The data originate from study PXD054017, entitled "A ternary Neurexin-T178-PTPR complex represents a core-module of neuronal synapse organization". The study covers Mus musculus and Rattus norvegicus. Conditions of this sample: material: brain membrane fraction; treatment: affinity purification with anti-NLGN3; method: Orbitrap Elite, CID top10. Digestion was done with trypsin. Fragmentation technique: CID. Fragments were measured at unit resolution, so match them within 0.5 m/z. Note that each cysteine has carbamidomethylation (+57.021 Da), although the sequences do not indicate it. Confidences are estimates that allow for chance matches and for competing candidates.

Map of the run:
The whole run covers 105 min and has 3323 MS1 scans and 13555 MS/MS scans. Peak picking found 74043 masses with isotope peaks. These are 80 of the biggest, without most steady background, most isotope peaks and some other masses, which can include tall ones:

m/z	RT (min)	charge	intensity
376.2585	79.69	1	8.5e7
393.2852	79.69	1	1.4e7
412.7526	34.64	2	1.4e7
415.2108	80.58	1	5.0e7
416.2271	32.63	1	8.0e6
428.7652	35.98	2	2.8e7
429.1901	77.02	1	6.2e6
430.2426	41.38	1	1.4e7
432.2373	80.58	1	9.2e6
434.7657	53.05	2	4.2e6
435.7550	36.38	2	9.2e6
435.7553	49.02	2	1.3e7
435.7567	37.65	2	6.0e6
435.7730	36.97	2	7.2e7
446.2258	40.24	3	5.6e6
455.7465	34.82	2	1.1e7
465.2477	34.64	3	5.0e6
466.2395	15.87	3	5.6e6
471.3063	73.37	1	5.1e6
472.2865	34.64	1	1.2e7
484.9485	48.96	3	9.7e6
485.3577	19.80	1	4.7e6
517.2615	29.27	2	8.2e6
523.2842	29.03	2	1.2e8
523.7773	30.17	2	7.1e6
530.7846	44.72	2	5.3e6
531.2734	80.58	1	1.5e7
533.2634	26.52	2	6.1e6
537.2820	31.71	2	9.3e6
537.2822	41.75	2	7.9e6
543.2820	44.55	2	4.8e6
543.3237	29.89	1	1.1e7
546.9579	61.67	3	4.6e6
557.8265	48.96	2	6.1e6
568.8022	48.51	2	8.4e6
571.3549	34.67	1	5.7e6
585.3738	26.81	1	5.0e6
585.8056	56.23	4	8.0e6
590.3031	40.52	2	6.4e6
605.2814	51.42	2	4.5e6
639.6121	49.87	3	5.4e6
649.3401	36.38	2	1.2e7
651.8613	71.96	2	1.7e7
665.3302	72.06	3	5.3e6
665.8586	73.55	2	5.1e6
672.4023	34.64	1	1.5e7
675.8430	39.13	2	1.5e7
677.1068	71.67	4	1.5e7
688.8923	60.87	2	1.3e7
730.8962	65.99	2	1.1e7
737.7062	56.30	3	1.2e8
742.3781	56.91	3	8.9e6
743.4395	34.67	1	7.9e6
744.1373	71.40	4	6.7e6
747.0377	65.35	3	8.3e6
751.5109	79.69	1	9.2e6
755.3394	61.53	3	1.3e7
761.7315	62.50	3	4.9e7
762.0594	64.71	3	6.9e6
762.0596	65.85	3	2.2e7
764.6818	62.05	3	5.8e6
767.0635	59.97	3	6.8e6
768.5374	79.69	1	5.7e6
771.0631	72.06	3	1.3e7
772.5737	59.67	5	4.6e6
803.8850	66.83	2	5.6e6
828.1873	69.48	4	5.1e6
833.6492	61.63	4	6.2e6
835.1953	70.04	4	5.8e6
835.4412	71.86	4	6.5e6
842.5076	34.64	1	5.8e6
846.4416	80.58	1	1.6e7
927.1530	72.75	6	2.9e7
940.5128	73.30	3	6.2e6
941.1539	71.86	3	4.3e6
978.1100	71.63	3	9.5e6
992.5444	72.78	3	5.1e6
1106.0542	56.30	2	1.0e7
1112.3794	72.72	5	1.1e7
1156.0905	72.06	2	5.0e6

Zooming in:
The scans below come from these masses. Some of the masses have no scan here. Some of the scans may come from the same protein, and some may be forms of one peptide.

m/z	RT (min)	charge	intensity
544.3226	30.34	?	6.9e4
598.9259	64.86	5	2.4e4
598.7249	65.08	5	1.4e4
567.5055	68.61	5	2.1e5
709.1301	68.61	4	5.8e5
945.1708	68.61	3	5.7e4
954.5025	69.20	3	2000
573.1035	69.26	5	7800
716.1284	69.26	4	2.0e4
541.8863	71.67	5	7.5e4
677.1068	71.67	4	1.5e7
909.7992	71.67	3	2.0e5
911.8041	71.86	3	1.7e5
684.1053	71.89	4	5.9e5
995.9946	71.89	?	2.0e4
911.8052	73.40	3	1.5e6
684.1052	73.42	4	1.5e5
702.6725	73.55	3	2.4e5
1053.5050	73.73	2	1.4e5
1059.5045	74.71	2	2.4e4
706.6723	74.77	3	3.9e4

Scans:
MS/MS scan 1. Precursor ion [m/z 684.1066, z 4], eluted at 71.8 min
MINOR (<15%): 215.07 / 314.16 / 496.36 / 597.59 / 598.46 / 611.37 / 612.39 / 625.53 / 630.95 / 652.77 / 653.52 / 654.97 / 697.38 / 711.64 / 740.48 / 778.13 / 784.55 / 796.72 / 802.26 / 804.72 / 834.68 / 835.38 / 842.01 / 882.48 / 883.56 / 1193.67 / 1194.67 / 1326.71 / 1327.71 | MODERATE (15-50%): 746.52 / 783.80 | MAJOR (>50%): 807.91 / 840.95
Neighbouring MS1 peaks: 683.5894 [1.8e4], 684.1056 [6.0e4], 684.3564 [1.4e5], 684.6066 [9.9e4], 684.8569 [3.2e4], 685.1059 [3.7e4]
Sequence: TLVALFTDHQWVEPS[+27.9949]VVTADLHAR
Estimated confidence: less likely, 30%
Not ruled out: something unlisted (more likely than not, 70%)
Source protein: Neuroligin-3 (Nlgn3, Q8BYM5, Mus musculus), if the peptide is right
Fragment assignments: b7 = 746.52 | y20 3+ = 783.80 | y11 2+ = 597.59 | y12-H2O 2+ = 652.77 | y8 = 882.48 | y13 2+ = 711.64 | y5 = 611.37 | y4 = 496.36 | y11 = 1193.67 | y8 iso1 = 883.56 | y5 iso1 = 612.39

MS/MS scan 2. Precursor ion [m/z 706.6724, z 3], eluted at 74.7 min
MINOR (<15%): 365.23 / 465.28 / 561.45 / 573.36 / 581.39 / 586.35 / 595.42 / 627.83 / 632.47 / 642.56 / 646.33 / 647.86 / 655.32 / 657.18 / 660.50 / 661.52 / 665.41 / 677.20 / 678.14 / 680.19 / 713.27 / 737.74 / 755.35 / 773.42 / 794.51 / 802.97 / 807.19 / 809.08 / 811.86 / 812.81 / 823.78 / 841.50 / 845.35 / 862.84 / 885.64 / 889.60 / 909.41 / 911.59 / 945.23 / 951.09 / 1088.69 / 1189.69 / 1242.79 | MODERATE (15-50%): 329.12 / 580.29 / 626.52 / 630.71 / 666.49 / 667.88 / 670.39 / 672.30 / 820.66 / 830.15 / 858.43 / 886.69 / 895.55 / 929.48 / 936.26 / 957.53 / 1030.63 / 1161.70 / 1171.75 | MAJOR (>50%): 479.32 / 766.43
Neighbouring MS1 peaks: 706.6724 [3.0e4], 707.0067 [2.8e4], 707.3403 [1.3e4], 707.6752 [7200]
Sequence: NDVMLS[+27.9949]AVVMTYWTNFAK
Estimated confidence: more likely than not, 80%
Not ruled out: something unlisted (less likely, 20%)
Source protein: Neuroligin-3 (Nlgn3, Q8BYM5, Mus musculus) (or a close relative), if the peptide is right
Fragment assignments: y6 = 766.43 | y4 = 479.32 | y5 = 580.29 | y15-H2O 2+ = 886.69 | y7 = 929.48 | b12-H2O 2+ = 667.88 | y8 = 1030.63 | b9 = 957.53 | b8 = 858.43 | b3 = 329.12 | b14 2+ = 820.66 | y14 2+ = 830.15 | y15 2+ = 895.55 | y16 2+ = 945.23 | y13 2+ = 773.42 | b5 = 573.36 | b11 2+ = 595.42 | b11-H2O 2+ = 586.35 | b16 2+ = 951.09 | y3 = 365.23 | b11 = 1189.69 | y7 2+ = 465.28

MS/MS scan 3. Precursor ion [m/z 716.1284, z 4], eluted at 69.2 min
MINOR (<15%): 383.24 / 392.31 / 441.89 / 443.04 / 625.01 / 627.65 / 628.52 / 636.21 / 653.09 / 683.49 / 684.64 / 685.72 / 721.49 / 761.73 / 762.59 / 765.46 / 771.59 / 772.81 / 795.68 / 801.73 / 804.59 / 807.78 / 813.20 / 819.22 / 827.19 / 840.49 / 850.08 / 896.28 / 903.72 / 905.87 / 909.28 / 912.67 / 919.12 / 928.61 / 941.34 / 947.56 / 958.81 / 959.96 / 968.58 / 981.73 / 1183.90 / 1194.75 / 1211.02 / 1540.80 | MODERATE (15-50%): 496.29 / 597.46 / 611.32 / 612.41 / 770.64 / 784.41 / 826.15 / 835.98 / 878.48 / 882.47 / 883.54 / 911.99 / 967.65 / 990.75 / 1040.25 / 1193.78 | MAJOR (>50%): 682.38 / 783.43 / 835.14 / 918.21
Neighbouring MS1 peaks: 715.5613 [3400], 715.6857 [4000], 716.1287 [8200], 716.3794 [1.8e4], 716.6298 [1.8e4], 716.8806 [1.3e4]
Sequence: KTLVALFTDHQWVEPS[+27.9949]VVTADLHAR
Estimated confidence: highly likely, 90%
Source protein: Neuroligin-3 (Nlgn3, Q8BYM5, Mus musculus)
Fragment assignments: y7 = 783.43 | b14 2+ = 835.14 | y6 = 682.38 | y5 = 611.32 | y11 2+ = 597.46 | y7 iso1 = 784.41 | b13 2+ = 770.64 | b17 2+ = 990.75 | y24 3+ = 911.99 | y4 = 496.29 | y8 = 882.47 | b14-H2O 2+ = 826.15 | y23 3+ = 878.48 | b18 2+ = 1040.25 | y11 = 1193.78 | y5 iso1 = 612.41 | b16 3+ or b11 2+ = 627.65 | y6 iso1 = 683.49 | y3 = 383.24 | y7 2+ = 392.31 | y8 2+ or y12 3+ = 441.89 | y21 3+ = 807.78 | b16 2+ = 941.34 | y11 iso1 = 1194.75 | y14 2+ = 804.59 | b21 2+ = 1183.90 | y12-H2O 2+ = 653.09 | y22 3+ = 840.49 | y16 3+ = 625.01 | y7-H2O = 765.46

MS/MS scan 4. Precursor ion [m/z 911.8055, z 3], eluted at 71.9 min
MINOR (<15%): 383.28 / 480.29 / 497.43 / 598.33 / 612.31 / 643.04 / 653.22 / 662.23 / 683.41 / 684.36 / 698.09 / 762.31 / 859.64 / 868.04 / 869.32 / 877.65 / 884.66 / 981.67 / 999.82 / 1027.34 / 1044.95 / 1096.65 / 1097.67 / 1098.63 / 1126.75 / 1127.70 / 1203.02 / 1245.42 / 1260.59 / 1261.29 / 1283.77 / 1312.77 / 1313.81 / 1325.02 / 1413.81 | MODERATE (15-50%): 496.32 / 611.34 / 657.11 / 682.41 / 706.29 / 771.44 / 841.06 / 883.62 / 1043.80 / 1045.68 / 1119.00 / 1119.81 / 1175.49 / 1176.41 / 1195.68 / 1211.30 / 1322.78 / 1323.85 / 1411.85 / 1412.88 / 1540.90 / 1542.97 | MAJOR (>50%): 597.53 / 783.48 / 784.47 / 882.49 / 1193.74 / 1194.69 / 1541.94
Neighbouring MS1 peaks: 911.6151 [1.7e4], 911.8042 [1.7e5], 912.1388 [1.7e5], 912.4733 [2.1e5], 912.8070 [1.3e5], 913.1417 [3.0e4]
Relative to scan 3, this peptide measures about 128.09 Da lighter. Shared peaks include scan 3's y3, y4, y5, y6, y7, y8, y11 and y11 2+. Moved by the same mass, divided by the ion's charge: scan 3's b13 2+ to 706.29 (b12 2+ here).
Sequence: TLVALFTDHQWVEPS[+27.9949]VVTADLHAR
Estimated confidence: highly likely, 90%
Source protein: Neuroligin-3 (Nlgn3, Q8BYM5, Mus musculus)
Fragment assignments: y7 = 783.48 | y11 = 1193.74 | y11 iso1 = 1194.69 | y11 2+ = 597.53 | y8 = 882.49 | y7 iso1 = 784.47 | y19 2+ = 1119.00 | b13 = 1540.90 | y4 = 496.32 | y5 = 611.34 | y6 = 682.41 | b12 = 1411.85 | b11 2+ = 657.11 | y8 iso1 = 883.62 | y12 = 1322.78 | y12 iso1 = 1323.85 | b12 2+ = 706.29 | y10 = 1096.65 | b10 = 1126.75 | y22 2+ = 1260.59 | y6 iso1 = 683.41 | y10 iso1 = 1097.67 | b11 = 1312.77 | y3 = 383.28 | y4 iso1 = 497.43 | y5 iso1 = 612.31 | b15-H2O 2+ = 868.04 | y12 2+ = 662.23 | y15-H2O 2+ = 859.64 | b5-H2O = 480.29 | y9 = 981.67 | b10 iso1 = 1127.70

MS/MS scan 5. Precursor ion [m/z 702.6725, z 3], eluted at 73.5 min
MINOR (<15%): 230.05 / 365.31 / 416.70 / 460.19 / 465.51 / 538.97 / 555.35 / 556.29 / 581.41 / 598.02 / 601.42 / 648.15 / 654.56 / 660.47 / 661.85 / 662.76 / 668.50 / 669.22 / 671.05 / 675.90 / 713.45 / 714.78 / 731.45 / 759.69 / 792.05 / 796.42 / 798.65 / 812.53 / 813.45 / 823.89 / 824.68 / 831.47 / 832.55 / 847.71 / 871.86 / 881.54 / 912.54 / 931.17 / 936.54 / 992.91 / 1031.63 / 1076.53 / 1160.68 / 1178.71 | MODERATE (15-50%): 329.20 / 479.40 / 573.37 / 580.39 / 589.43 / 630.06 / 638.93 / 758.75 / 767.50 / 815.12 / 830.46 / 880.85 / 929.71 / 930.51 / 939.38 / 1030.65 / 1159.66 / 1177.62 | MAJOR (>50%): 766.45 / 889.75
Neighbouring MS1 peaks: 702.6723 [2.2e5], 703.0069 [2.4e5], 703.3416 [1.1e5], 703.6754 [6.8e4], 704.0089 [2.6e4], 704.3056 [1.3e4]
Sequence: NDVMLSAVVM[+15.9949]TYWTNFAK
Estimated confidence: almost certain, 99%
Source protein: Neuroligin-3 (Nlgn3, Q8BYM5, Mus musculus) (or a close relative)
Fragment assignments: y6 = 766.45 | y15 2+ = 889.75 | y5 = 580.39 | y7 or b9 = 929.71 | y10 2+ = 638.93 | y9 2+ or b11 2+ = 589.43 | b3 = 329.20 | y10-H2O 2+ = 630.06 | b5 = 573.37 | b11-H2O = 1159.66 | y16 2+ = 939.38 | y9 or b11 = 1177.62 | y4 = 479.40 | b8 = 830.46 | y8 = 1030.65 | y14 2+ = 823.89 | b12-H2O 2+ = 661.85 | y8 iso1 = 1031.63 | y7-NH3 or b9-NH3 = 912.54 | b4 = 460.19 | b6 = 660.47 | b11-H2O iso1 = 1160.68 | b8-NH3 = 813.45 | b7 = 731.45 | b12 2+ = 671.05 | y5 iso1 = 581.41 | b10 2+ = 538.97 | b7-H2O = 713.45 | b5-H2O = 555.35 | b10 = 1076.53 | b2 = 230.05 | b8-H2O = 812.53 | y3 = 365.31

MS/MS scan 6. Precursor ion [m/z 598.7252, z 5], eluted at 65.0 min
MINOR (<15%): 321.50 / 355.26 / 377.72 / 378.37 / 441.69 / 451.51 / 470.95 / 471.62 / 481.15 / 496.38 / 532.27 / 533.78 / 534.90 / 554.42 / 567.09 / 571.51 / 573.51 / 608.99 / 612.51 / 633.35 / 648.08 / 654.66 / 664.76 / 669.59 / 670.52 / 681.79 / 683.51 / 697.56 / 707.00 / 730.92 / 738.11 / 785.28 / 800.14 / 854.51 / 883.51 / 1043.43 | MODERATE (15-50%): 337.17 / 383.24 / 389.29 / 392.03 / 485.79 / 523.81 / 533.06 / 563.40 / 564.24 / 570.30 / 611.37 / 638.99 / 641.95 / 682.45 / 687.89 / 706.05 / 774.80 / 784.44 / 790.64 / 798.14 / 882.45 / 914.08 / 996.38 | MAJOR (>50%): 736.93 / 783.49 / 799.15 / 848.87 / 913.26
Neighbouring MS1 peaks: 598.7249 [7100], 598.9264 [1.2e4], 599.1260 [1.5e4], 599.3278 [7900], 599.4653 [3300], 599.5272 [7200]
Compared with scan 3, this peptide measures about 128.11 Da heavier. Shared peaks include that scan's y3, y4, y5, y6, y7 and y8.
Sequence: RKTLVALFTDHQWVEPSVVTADLHAR
Estimated confidence: almost certain, 99%
Source protein: Neuroligin-3 (Nlgn3, Q8BYM5, Mus musculus)
Fragment assignments: b15 2+ = 913.26 | b14 2+ = 848.87 | y7 = 783.49 | b13 2+ = 799.15 | y20 3+ = 774.80 | y7 iso1 = 784.44 | y6 = 682.45 | y8 = 882.45 | b12 2+ = 706.05 | y3 = 383.24 | y5 = 611.37 | b11 2+ = 641.95 | y4 = 496.38 | y13 2+ = 697.56 | y8 iso1 = 883.51 | y6 iso1 = 683.51 | b10 2+ = 573.51 | y5 iso1 = 612.51 | y15 2+ = 854.51

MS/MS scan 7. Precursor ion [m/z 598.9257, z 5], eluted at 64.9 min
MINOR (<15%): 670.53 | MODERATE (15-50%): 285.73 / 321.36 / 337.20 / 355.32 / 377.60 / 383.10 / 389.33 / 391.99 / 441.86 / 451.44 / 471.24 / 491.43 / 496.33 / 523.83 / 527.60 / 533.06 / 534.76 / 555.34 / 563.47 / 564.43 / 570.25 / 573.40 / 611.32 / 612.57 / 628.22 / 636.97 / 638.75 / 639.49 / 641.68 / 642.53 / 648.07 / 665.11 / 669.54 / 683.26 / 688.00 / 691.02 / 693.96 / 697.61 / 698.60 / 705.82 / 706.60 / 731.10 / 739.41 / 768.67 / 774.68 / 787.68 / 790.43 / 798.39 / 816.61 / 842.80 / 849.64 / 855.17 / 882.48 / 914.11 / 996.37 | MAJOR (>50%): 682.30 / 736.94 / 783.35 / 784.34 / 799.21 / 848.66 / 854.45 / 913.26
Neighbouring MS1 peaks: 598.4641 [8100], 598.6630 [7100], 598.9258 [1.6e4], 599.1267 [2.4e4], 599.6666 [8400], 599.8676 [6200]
Sequence: RKTLVALFTDHQWVEPSVVTADLHAR at M+1
Estimated confidence: almost certain, 99%
Source protein: Neuroligin-3 (Nlgn3, Q8BYM5, Mus musculus)
Fragment assignments: y19 3+ = 736.94 | b14 2+ = 848.66 | b15 2+ = 913.26 | y7 = 783.35 | y6 = 682.30 | y15 2+ = 854.45 | b13 2+ = 799.21 | y20 3+ = 774.68 | y13 2+ = 697.61 | y18 3+ = 688.00 | y3 = 383.10 | y5 = 611.32 | y8 = 882.48 | b13 3+ = 533.06 | y8 2+ = 441.86 | y6 iso1 = 683.26 | a4 = 471.24 | y9 2+ = 491.43 | b12 2+ = 705.82 | b10 2+ = 573.40 | y4 = 496.33 | y10 2+ = 534.76

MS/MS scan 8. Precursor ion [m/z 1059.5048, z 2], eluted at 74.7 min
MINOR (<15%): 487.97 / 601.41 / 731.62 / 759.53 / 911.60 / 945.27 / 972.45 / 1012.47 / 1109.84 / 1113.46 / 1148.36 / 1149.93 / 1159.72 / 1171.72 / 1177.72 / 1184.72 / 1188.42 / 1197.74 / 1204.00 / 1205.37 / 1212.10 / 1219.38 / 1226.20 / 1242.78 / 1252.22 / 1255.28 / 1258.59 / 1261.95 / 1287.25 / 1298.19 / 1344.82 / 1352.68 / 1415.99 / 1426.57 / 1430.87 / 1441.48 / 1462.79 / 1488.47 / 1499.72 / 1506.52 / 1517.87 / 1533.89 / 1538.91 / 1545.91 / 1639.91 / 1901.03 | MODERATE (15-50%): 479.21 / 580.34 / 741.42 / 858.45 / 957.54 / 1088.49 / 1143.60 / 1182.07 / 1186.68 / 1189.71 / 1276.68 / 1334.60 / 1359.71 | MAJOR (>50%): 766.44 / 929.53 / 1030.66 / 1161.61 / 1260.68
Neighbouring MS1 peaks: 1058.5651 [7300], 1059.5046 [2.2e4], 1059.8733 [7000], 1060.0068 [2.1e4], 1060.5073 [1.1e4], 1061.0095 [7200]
Sequence: unassigned

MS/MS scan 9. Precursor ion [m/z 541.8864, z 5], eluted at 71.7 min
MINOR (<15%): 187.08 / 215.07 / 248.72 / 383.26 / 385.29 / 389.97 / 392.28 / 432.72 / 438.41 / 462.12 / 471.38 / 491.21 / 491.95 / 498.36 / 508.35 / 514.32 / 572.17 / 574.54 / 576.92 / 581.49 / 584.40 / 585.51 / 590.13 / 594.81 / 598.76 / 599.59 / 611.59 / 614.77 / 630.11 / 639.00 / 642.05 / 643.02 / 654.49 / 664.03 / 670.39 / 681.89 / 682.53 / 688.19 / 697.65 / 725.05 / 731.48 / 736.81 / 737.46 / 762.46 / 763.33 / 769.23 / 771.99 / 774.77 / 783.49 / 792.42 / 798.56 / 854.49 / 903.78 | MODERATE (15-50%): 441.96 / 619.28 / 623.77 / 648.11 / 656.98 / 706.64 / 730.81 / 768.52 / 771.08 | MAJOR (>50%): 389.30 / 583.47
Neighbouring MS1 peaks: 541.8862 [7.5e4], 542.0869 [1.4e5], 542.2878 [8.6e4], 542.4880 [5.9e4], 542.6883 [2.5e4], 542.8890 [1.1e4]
Compared with scan 4, this peptide measures about 28.00 Da lighter. The peaks in common include scan 4's b11 2+, b12 2+, y3, y6 and y7. Moved by the same mass, divided by the ion's charge: that scan's y11 2+ to 583.47.
Sequence: TLVALFTDHQWVEPSVVTADLHAR
Estimated confidence: almost certain, 99%
Source protein: Neuroligin-3 (Nlgn3, Q8BYM5, Mus musculus)
Fragment assignments: y11 2+ = 583.47 | y20-H2O 3+ = 768.52 | y8 2+ = 441.96 | b11 2+ = 656.98 | b12 2+ = 706.64 | b13 2+ = 771.08 | y7 2+ = 392.28 | y12-H2O 2+ = 639.00 | y20 3+ = 774.77 | y19 3+ = 736.81 | a2 = 187.08 | b2 = 215.07 | y3 = 383.26 | y7 = 783.49 | y4 2+ = 248.72 | y6 = 682.53 | b5 = 498.36 | b4 = 385.29

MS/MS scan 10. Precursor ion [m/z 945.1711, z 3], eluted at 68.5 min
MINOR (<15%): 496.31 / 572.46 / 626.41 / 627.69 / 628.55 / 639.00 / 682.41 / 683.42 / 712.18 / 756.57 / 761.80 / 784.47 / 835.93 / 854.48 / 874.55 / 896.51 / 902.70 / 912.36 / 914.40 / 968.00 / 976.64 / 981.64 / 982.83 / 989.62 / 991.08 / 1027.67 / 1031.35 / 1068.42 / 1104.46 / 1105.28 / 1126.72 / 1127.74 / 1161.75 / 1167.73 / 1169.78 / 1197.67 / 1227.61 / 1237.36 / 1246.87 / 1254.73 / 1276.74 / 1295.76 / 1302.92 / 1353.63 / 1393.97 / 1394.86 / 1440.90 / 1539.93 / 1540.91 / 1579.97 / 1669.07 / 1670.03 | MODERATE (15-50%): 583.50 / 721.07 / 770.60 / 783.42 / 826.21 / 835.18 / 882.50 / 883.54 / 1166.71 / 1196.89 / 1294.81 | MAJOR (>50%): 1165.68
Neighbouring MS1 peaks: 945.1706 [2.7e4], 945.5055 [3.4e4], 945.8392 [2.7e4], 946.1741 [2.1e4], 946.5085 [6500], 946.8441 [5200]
Against scan 3, this peptide measures about 27.99 Da lighter. Shared peaks include that scan's b13 2+, b14 2+, y4, y6, y7 and y8. Moved by the same mass, divided by the ion's charge: scan 3's b17 2+ to 976.64, b21 2+ to 1169.78, y11 to 1165.68, y11 2+ to 583.50.
Sequence: KTLVALFTDHQWVEPSVVTADLHAR
Estimated confidence: almost certain, 99%
Source protein: Neuroligin-3 (Nlgn3, Q8BYM5, Mus musculus)
Fragment assignments: y11 = 1165.68 | b14 2+ = 835.18 | b23 2+ or y12 = 1294.81 | y11 iso1 = 1166.71 | y8 = 882.50 | y7 = 783.42 | b13 2+ = 770.60 | y21 2+ = 1196.89 | b12 2+ = 721.07 | y11 2+ = 583.50 | b14-H2O 2+ = 826.21 | y4 = 496.31 | y6 = 682.41 | y24 2+ = 1353.63 | y19 2+ = 1104.46 | b7-NH3 = 756.57 | b10 = 1126.72 | b17-NH3 2+ or b17-H2O 2+ = 968.00 | y7 iso1 = 784.47 | b12 = 1440.90 | y14 = 1579.97 | y12-H2O 2+ = 639.00 | b17 2+ = 976.64 | b13 iso1 = 1540.91 | b11 = 1254.73 | y23 2+ = 1302.92 | b9 = 989.62 | b13 = 1539.93 | y12-H2O = 1276.74 | y9 = 981.64 | y15 2+ = 854.48 | b6 = 626.41 | y22-H2O 2+ = 1237.36 | b8 = 874.55 | y6 iso1 = 683.42 | b10 iso1 = 1127.74 | b21 2+ = 1169.78

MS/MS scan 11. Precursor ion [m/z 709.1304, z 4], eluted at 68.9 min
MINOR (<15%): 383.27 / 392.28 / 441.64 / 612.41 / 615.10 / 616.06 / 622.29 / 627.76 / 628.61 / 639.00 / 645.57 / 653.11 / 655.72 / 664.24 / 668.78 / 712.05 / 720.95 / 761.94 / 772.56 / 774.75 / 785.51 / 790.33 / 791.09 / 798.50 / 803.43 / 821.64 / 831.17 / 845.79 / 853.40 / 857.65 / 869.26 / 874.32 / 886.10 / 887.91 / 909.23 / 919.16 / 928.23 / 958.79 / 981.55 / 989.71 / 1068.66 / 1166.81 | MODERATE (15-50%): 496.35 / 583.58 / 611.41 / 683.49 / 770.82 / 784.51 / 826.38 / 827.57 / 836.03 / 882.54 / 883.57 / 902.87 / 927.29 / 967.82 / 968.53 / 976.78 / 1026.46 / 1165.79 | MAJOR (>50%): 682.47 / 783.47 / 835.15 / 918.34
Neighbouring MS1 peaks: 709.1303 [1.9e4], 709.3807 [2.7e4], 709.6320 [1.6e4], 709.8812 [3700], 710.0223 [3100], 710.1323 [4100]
Same neutral mass as scan 10, at another charge and at about the same time. Recurring here: that scan's b14 2+, b17 2+, y4, y6, y7, y8, y9 and y11.
Sequence: KTLVALFTDHQWVEPSVVTADLHAR
Estimated confidence: almost certain, 99%
Source protein: Neuroligin-3 (Nlgn3, Q8BYM5, Mus musculus)
Fragment assignments: y7 = 783.47 | b14 2+ = 835.15 | y6 = 682.47 | b17 2+ = 976.78 | y8 = 882.54 | y5 = 611.41 | b13 2+ = 770.82 | b17-H2O 2+ = 967.82 | b16 2+ = 927.29 | y7 iso1 = 784.51 | y4 = 496.35 | y24 3+ = 902.87 | b18 2+ = 1026.46 | y6 iso1 = 683.49 | y11 = 1165.79 | y5 iso1 = 612.41 | y3 = 383.27 | b12 2+ = 720.95 | y16 3+ = 616.06 | y12-H2O 2+ = 639.00 | b9 = 989.71 | y7 2+ = 392.28 | y11 iso1 = 1166.81 | y9 = 981.55 | y10 = 1068.66 | b8-NH3 = 857.65 | y14 2+ = 790.33 | b12-H2O 2+ = 712.05

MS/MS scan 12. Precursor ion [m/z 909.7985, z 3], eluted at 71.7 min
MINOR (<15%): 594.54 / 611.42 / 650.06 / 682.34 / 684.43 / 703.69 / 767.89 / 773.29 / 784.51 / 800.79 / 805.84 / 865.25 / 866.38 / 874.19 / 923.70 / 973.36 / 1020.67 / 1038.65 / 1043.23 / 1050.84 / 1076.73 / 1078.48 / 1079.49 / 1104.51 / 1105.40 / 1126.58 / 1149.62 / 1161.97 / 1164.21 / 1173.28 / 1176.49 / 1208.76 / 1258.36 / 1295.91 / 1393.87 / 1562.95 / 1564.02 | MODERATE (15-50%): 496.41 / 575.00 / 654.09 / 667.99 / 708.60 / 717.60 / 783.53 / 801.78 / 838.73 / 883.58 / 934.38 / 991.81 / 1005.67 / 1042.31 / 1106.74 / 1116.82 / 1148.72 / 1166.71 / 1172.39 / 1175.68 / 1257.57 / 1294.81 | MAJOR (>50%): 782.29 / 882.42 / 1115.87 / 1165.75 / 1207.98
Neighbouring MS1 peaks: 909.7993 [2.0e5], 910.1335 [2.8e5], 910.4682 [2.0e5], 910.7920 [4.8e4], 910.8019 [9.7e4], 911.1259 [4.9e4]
Sequence: no confident match

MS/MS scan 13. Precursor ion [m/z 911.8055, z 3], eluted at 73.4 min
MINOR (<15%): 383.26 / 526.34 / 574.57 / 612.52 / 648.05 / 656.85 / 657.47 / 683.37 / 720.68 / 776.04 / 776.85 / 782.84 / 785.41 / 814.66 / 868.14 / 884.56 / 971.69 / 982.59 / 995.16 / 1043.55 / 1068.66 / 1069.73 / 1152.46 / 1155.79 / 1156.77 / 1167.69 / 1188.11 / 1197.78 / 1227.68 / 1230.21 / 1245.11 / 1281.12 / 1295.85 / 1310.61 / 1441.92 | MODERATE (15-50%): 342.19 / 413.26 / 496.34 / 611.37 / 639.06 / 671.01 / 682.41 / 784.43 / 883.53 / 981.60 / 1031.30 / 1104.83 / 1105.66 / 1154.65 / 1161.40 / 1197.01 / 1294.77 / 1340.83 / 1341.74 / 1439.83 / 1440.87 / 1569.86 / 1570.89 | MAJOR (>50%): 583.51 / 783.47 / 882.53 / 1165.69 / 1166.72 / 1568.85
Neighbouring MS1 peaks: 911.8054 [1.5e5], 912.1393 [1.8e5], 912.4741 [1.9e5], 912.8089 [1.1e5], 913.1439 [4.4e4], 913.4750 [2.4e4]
Same precursor as scan 4. A modification may sit on another residue here, which would move the fragments between the two sites. Shared peaks include that scan's y3, y4, y5, y6, y7, y8 and y9.
Sequence: [+27.9949]-TLVALFTDHQWVEPSVVTADLHAR
Estimated confidence: more likely than not, 80%
Not ruled out: T[+27.9949]LVALFTDHQWVEPSVVTADLHAR (less likely, 5%)
Same sequence; the site is what is uncertain.
Source protein: Neuroligin-3 (Nlgn3, Q8BYM5, Mus musculus)
Fragment assignments (first sequence): y8 = 882.53 | y7 = 783.47 | y11 = 1165.69 | b13 = 1568.85 | y11 2+ = 583.51 | y11 iso1 = 1166.72 | b13 iso1 = 1569.86 | y19 2+ = 1104.83 | y8 iso1 = 883.53 | b12 = 1439.83 | y7 iso1 = 784.43 | y12 = 1294.77 | y4 = 496.34 | b12 iso1 = 1440.87 | b4 = 413.26 | y6 = 682.41 | b10 = 1154.65 | b11 = 1340.83 | b11 2+ = 671.01 | y20 2+ = 1161.40 | y21 2+ = 1197.01 | y9 = 981.60 | y18 2+ = 1031.30 | y12-H2O 2+ = 639.06 | y5 = 611.37 | b3 = 342.19 | b11 iso1 = 1341.74 | y10 = 1068.66 | b5 = 526.34 | b10 iso1 = 1155.79 | y12 iso1 = 1295.85 | y12 2+ = 648.05 | b15-H2O 2+ = 868.14 | y3 = 383.26 | y9 iso1 = 982.59 | b13-H2O 2+ = 776.04 | y5 iso1 = 612.52 | y10 iso1 = 1069.73 | y6 iso1 = 683.37 | b22 2+ = 1245.11 | b12 2+ = 720.68 | y17-H2O 2+ = 971.69

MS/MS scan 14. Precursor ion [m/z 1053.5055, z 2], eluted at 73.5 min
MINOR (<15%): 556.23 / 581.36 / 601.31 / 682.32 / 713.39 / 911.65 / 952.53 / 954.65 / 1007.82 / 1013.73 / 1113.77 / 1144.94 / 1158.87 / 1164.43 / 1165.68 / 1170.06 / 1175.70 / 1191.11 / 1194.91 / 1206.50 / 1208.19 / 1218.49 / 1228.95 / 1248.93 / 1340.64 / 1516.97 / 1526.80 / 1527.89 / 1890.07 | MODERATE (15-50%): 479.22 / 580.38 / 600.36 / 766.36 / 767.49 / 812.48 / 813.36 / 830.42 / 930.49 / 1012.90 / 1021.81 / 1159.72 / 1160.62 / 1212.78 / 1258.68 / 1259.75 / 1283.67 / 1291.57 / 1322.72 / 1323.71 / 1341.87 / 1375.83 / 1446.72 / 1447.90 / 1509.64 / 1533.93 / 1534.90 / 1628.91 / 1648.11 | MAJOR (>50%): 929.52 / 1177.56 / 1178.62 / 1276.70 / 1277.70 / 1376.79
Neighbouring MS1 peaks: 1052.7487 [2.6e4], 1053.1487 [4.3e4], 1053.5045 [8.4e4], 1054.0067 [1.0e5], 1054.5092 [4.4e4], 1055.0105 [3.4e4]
Same neutral mass as scan 5, at another charge and at about the same time. The peaks in common include scan 5's b8, y4, y5 and y6.
Sequence: NDVMLSAVVM[+15.9949]TYWTNFAK
Estimated confidence: almost certain, 99%
Source protein: Neuroligin-3 (Nlgn3, Q8BYM5, Mus musculus) (or a close relative)
Fragment assignments: y10 = 1276.70 | y9 = 1177.56 | y9 iso1 = 1178.62 | y7 or b9 = 929.52 | y6 = 766.36 | b8 = 830.42 | y11 = 1375.83 | b11-NH3 or y9-NH3 = 1160.62 | y12 = 1446.72 | y6 iso1 = 767.49 | y12 iso1 = 1447.90 | y5 = 580.38 | b13-NH3 = 1509.64 | y4 = 479.22 | b8-H2O = 812.48 | b12-NH3 = 1323.71 | b12-H2O = 1322.72 | b12 = 1340.64 | b7-H2O = 713.39 | b13 = 1526.80 | b13 iso1 = 1527.89 | y5 iso1 = 581.36 | b5-NH3 = 556.23

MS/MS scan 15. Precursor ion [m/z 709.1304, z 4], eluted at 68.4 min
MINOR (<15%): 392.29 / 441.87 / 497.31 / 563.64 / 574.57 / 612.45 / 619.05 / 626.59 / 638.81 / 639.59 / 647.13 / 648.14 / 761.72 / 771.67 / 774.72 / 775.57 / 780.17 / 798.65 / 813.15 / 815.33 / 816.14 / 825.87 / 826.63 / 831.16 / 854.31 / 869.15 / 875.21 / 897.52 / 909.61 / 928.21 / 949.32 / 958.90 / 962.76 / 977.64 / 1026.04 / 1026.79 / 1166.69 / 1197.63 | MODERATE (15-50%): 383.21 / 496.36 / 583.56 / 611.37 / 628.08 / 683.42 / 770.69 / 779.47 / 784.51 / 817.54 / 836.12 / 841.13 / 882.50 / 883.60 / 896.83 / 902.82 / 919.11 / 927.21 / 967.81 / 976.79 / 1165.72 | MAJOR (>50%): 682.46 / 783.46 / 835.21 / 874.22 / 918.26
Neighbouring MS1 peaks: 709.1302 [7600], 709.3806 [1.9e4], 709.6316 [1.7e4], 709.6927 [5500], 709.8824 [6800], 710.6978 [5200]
Same precursor as scan 11. The peaks in common include scan 11's y4, y5, y6, y7, y7 2+, y8, y11 and y24 3+.
Sequence: KTLVALFTDHQWVEPSVVTADLHAR
Estimated confidence: almost certain, 99%
Source protein: Neuroligin-3 (Nlgn3, Q8BYM5, Mus musculus)
Fragment assignments: y7 = 783.46 | b14 2+ = 835.21 | b16-H2O 2+ = 918.26 | y6 = 682.46 | y5 = 611.37 | b17 2+ = 976.79 | y8 = 882.50 | y7 iso1 = 784.51 | y4 = 496.36 | b16 2+ = 927.21 | y24 3+ = 902.82 | b13 2+ = 770.69 | y3 = 383.21 | y11 = 1165.72 | y6 iso1 = 683.42 | b11 2+ = 628.08 | y5 iso1 = 612.45 | y7 2+ = 392.29 | y23 3+ = 869.15 | b18 2+ = 1026.04 | y8 2+ = 441.87 | y4 iso1 = 497.31 | y22 3+ = 831.16 | y11 iso1 = 1166.69 | b6 = 626.59

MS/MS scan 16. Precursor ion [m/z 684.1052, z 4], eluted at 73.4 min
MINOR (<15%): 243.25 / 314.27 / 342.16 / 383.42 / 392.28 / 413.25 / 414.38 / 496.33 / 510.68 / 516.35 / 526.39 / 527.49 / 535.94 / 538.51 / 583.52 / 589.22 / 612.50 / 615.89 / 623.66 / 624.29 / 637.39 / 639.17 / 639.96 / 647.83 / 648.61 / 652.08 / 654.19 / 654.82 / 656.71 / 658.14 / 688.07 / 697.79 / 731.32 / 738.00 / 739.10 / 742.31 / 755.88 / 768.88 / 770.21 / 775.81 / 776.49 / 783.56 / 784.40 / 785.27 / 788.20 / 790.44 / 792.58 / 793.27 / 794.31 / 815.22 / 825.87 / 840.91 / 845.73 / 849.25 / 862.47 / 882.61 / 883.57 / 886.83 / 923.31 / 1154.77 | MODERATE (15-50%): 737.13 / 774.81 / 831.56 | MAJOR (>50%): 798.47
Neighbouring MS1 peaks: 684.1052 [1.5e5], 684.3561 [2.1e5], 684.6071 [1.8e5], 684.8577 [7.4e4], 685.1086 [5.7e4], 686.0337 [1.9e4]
The same neutral mass as scan 4, in a different charge state, but 2 min later. A modification may sit on another residue here, which would move the fragments between the two sites. Shared peaks include that scan's y4, y7 and y8.
Sequence: [+27.9949]-TLVALFTDHQWVEPSVVTADLHAR
Estimated confidence: more likely than not, 75%
Not ruled out: T[+27.9949]LVALFTDHQWVEPSVVTADLHAR (less likely, 10%); something unlisted (less likely, 15%)
Same sequence; the site is what is uncertain.
Source protein: Neuroligin-3 (Nlgn3, Q8BYM5, Mus musculus)
Fragment assignments (first sequence): y21 3+ = 798.47 | y19 3+ = 737.13 | y20 3+ = 774.81 | y22 3+ = 831.56 | y11 2+ = 583.52 | y17 3+ = 654.19 | b3 = 342.16 | b4 = 413.25 | b5 = 526.39 | y12 2+ = 647.83 | y13 2+ = 697.79 | y7 = 783.56 | b5 iso1 = 527.49 | y8 = 882.61 | y7 iso1 = 784.40 | b10 = 1154.77 | y4 = 496.33 | b4 iso1 = 414.38

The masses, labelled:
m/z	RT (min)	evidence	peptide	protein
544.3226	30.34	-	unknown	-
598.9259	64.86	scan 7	RKTLVALFTDHQWVEPSVVTADLHAR at M+1	Nlgn3
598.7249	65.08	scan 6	RKTLVALFTDHQWVEPSVVTADLHAR	Nlgn3
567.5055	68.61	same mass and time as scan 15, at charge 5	KTLVALFTDHQWVEPSVVTADLHAR	Nlgn3
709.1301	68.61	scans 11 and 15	KTLVALFTDHQWVEPSVVTADLHAR	Nlgn3
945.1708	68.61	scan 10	KTLVALFTDHQWVEPSVVTADLHAR	Nlgn3
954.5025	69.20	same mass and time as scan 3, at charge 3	KTLVALFTDHQWVEPS[+27.9949]VVTADLHAR	Nlgn3
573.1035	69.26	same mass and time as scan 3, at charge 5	KTLVALFTDHQWVEPS[+27.9949]VVTADLHAR	Nlgn3
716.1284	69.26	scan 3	KTLVALFTDHQWVEPS[+27.9949]VVTADLHAR	Nlgn3
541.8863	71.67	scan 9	TLVALFTDHQWVEPSVVTADLHAR	Nlgn3
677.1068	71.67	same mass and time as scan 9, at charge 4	TLVALFTDHQWVEPSVVTADLHAR	Nlgn3
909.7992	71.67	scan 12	unknown	-
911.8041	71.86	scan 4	TLVALFTDHQWVEPS[+27.9949]VVTADLHAR	Nlgn3
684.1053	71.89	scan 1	TLVALFTDHQWVEPS[+27.9949]VVTADLHAR (only a guess)	Nlgn3, if the peptide is right
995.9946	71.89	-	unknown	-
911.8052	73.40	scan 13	[+27.9949]-TLVALFTDHQWVEPSVVTADLHAR (site uncertain)	Nlgn3
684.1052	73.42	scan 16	[+27.9949]-TLVALFTDHQWVEPSVVTADLHAR (site uncertain)	Nlgn3
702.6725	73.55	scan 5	NDVMLSAVVM[+15.9949]TYWTNFAK	Nlgn3 (or a close relative)
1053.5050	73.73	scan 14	NDVMLSAVVM[+15.9949]TYWTNFAK	Nlgn3 (or a close relative)
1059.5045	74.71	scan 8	unknown	-
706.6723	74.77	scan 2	NDVMLS[+27.9949]AVVMTYWTNFAK (uncertain)	Nlgn3 (or a close relative), if the peptide is right

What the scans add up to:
- Scans 3, 4, 5, 6, 7, 9, 10, 11, 13, 14, 15 and 16: 4 peptides of Neuroligin-3 (Nlgn3, Q8BYM5, Mus musculus). These scans cover residues 448-473 and 526-543 of its 825 residues. 1 of the peptides could also come from a close relative. Scans 1 and 2 may belong here too.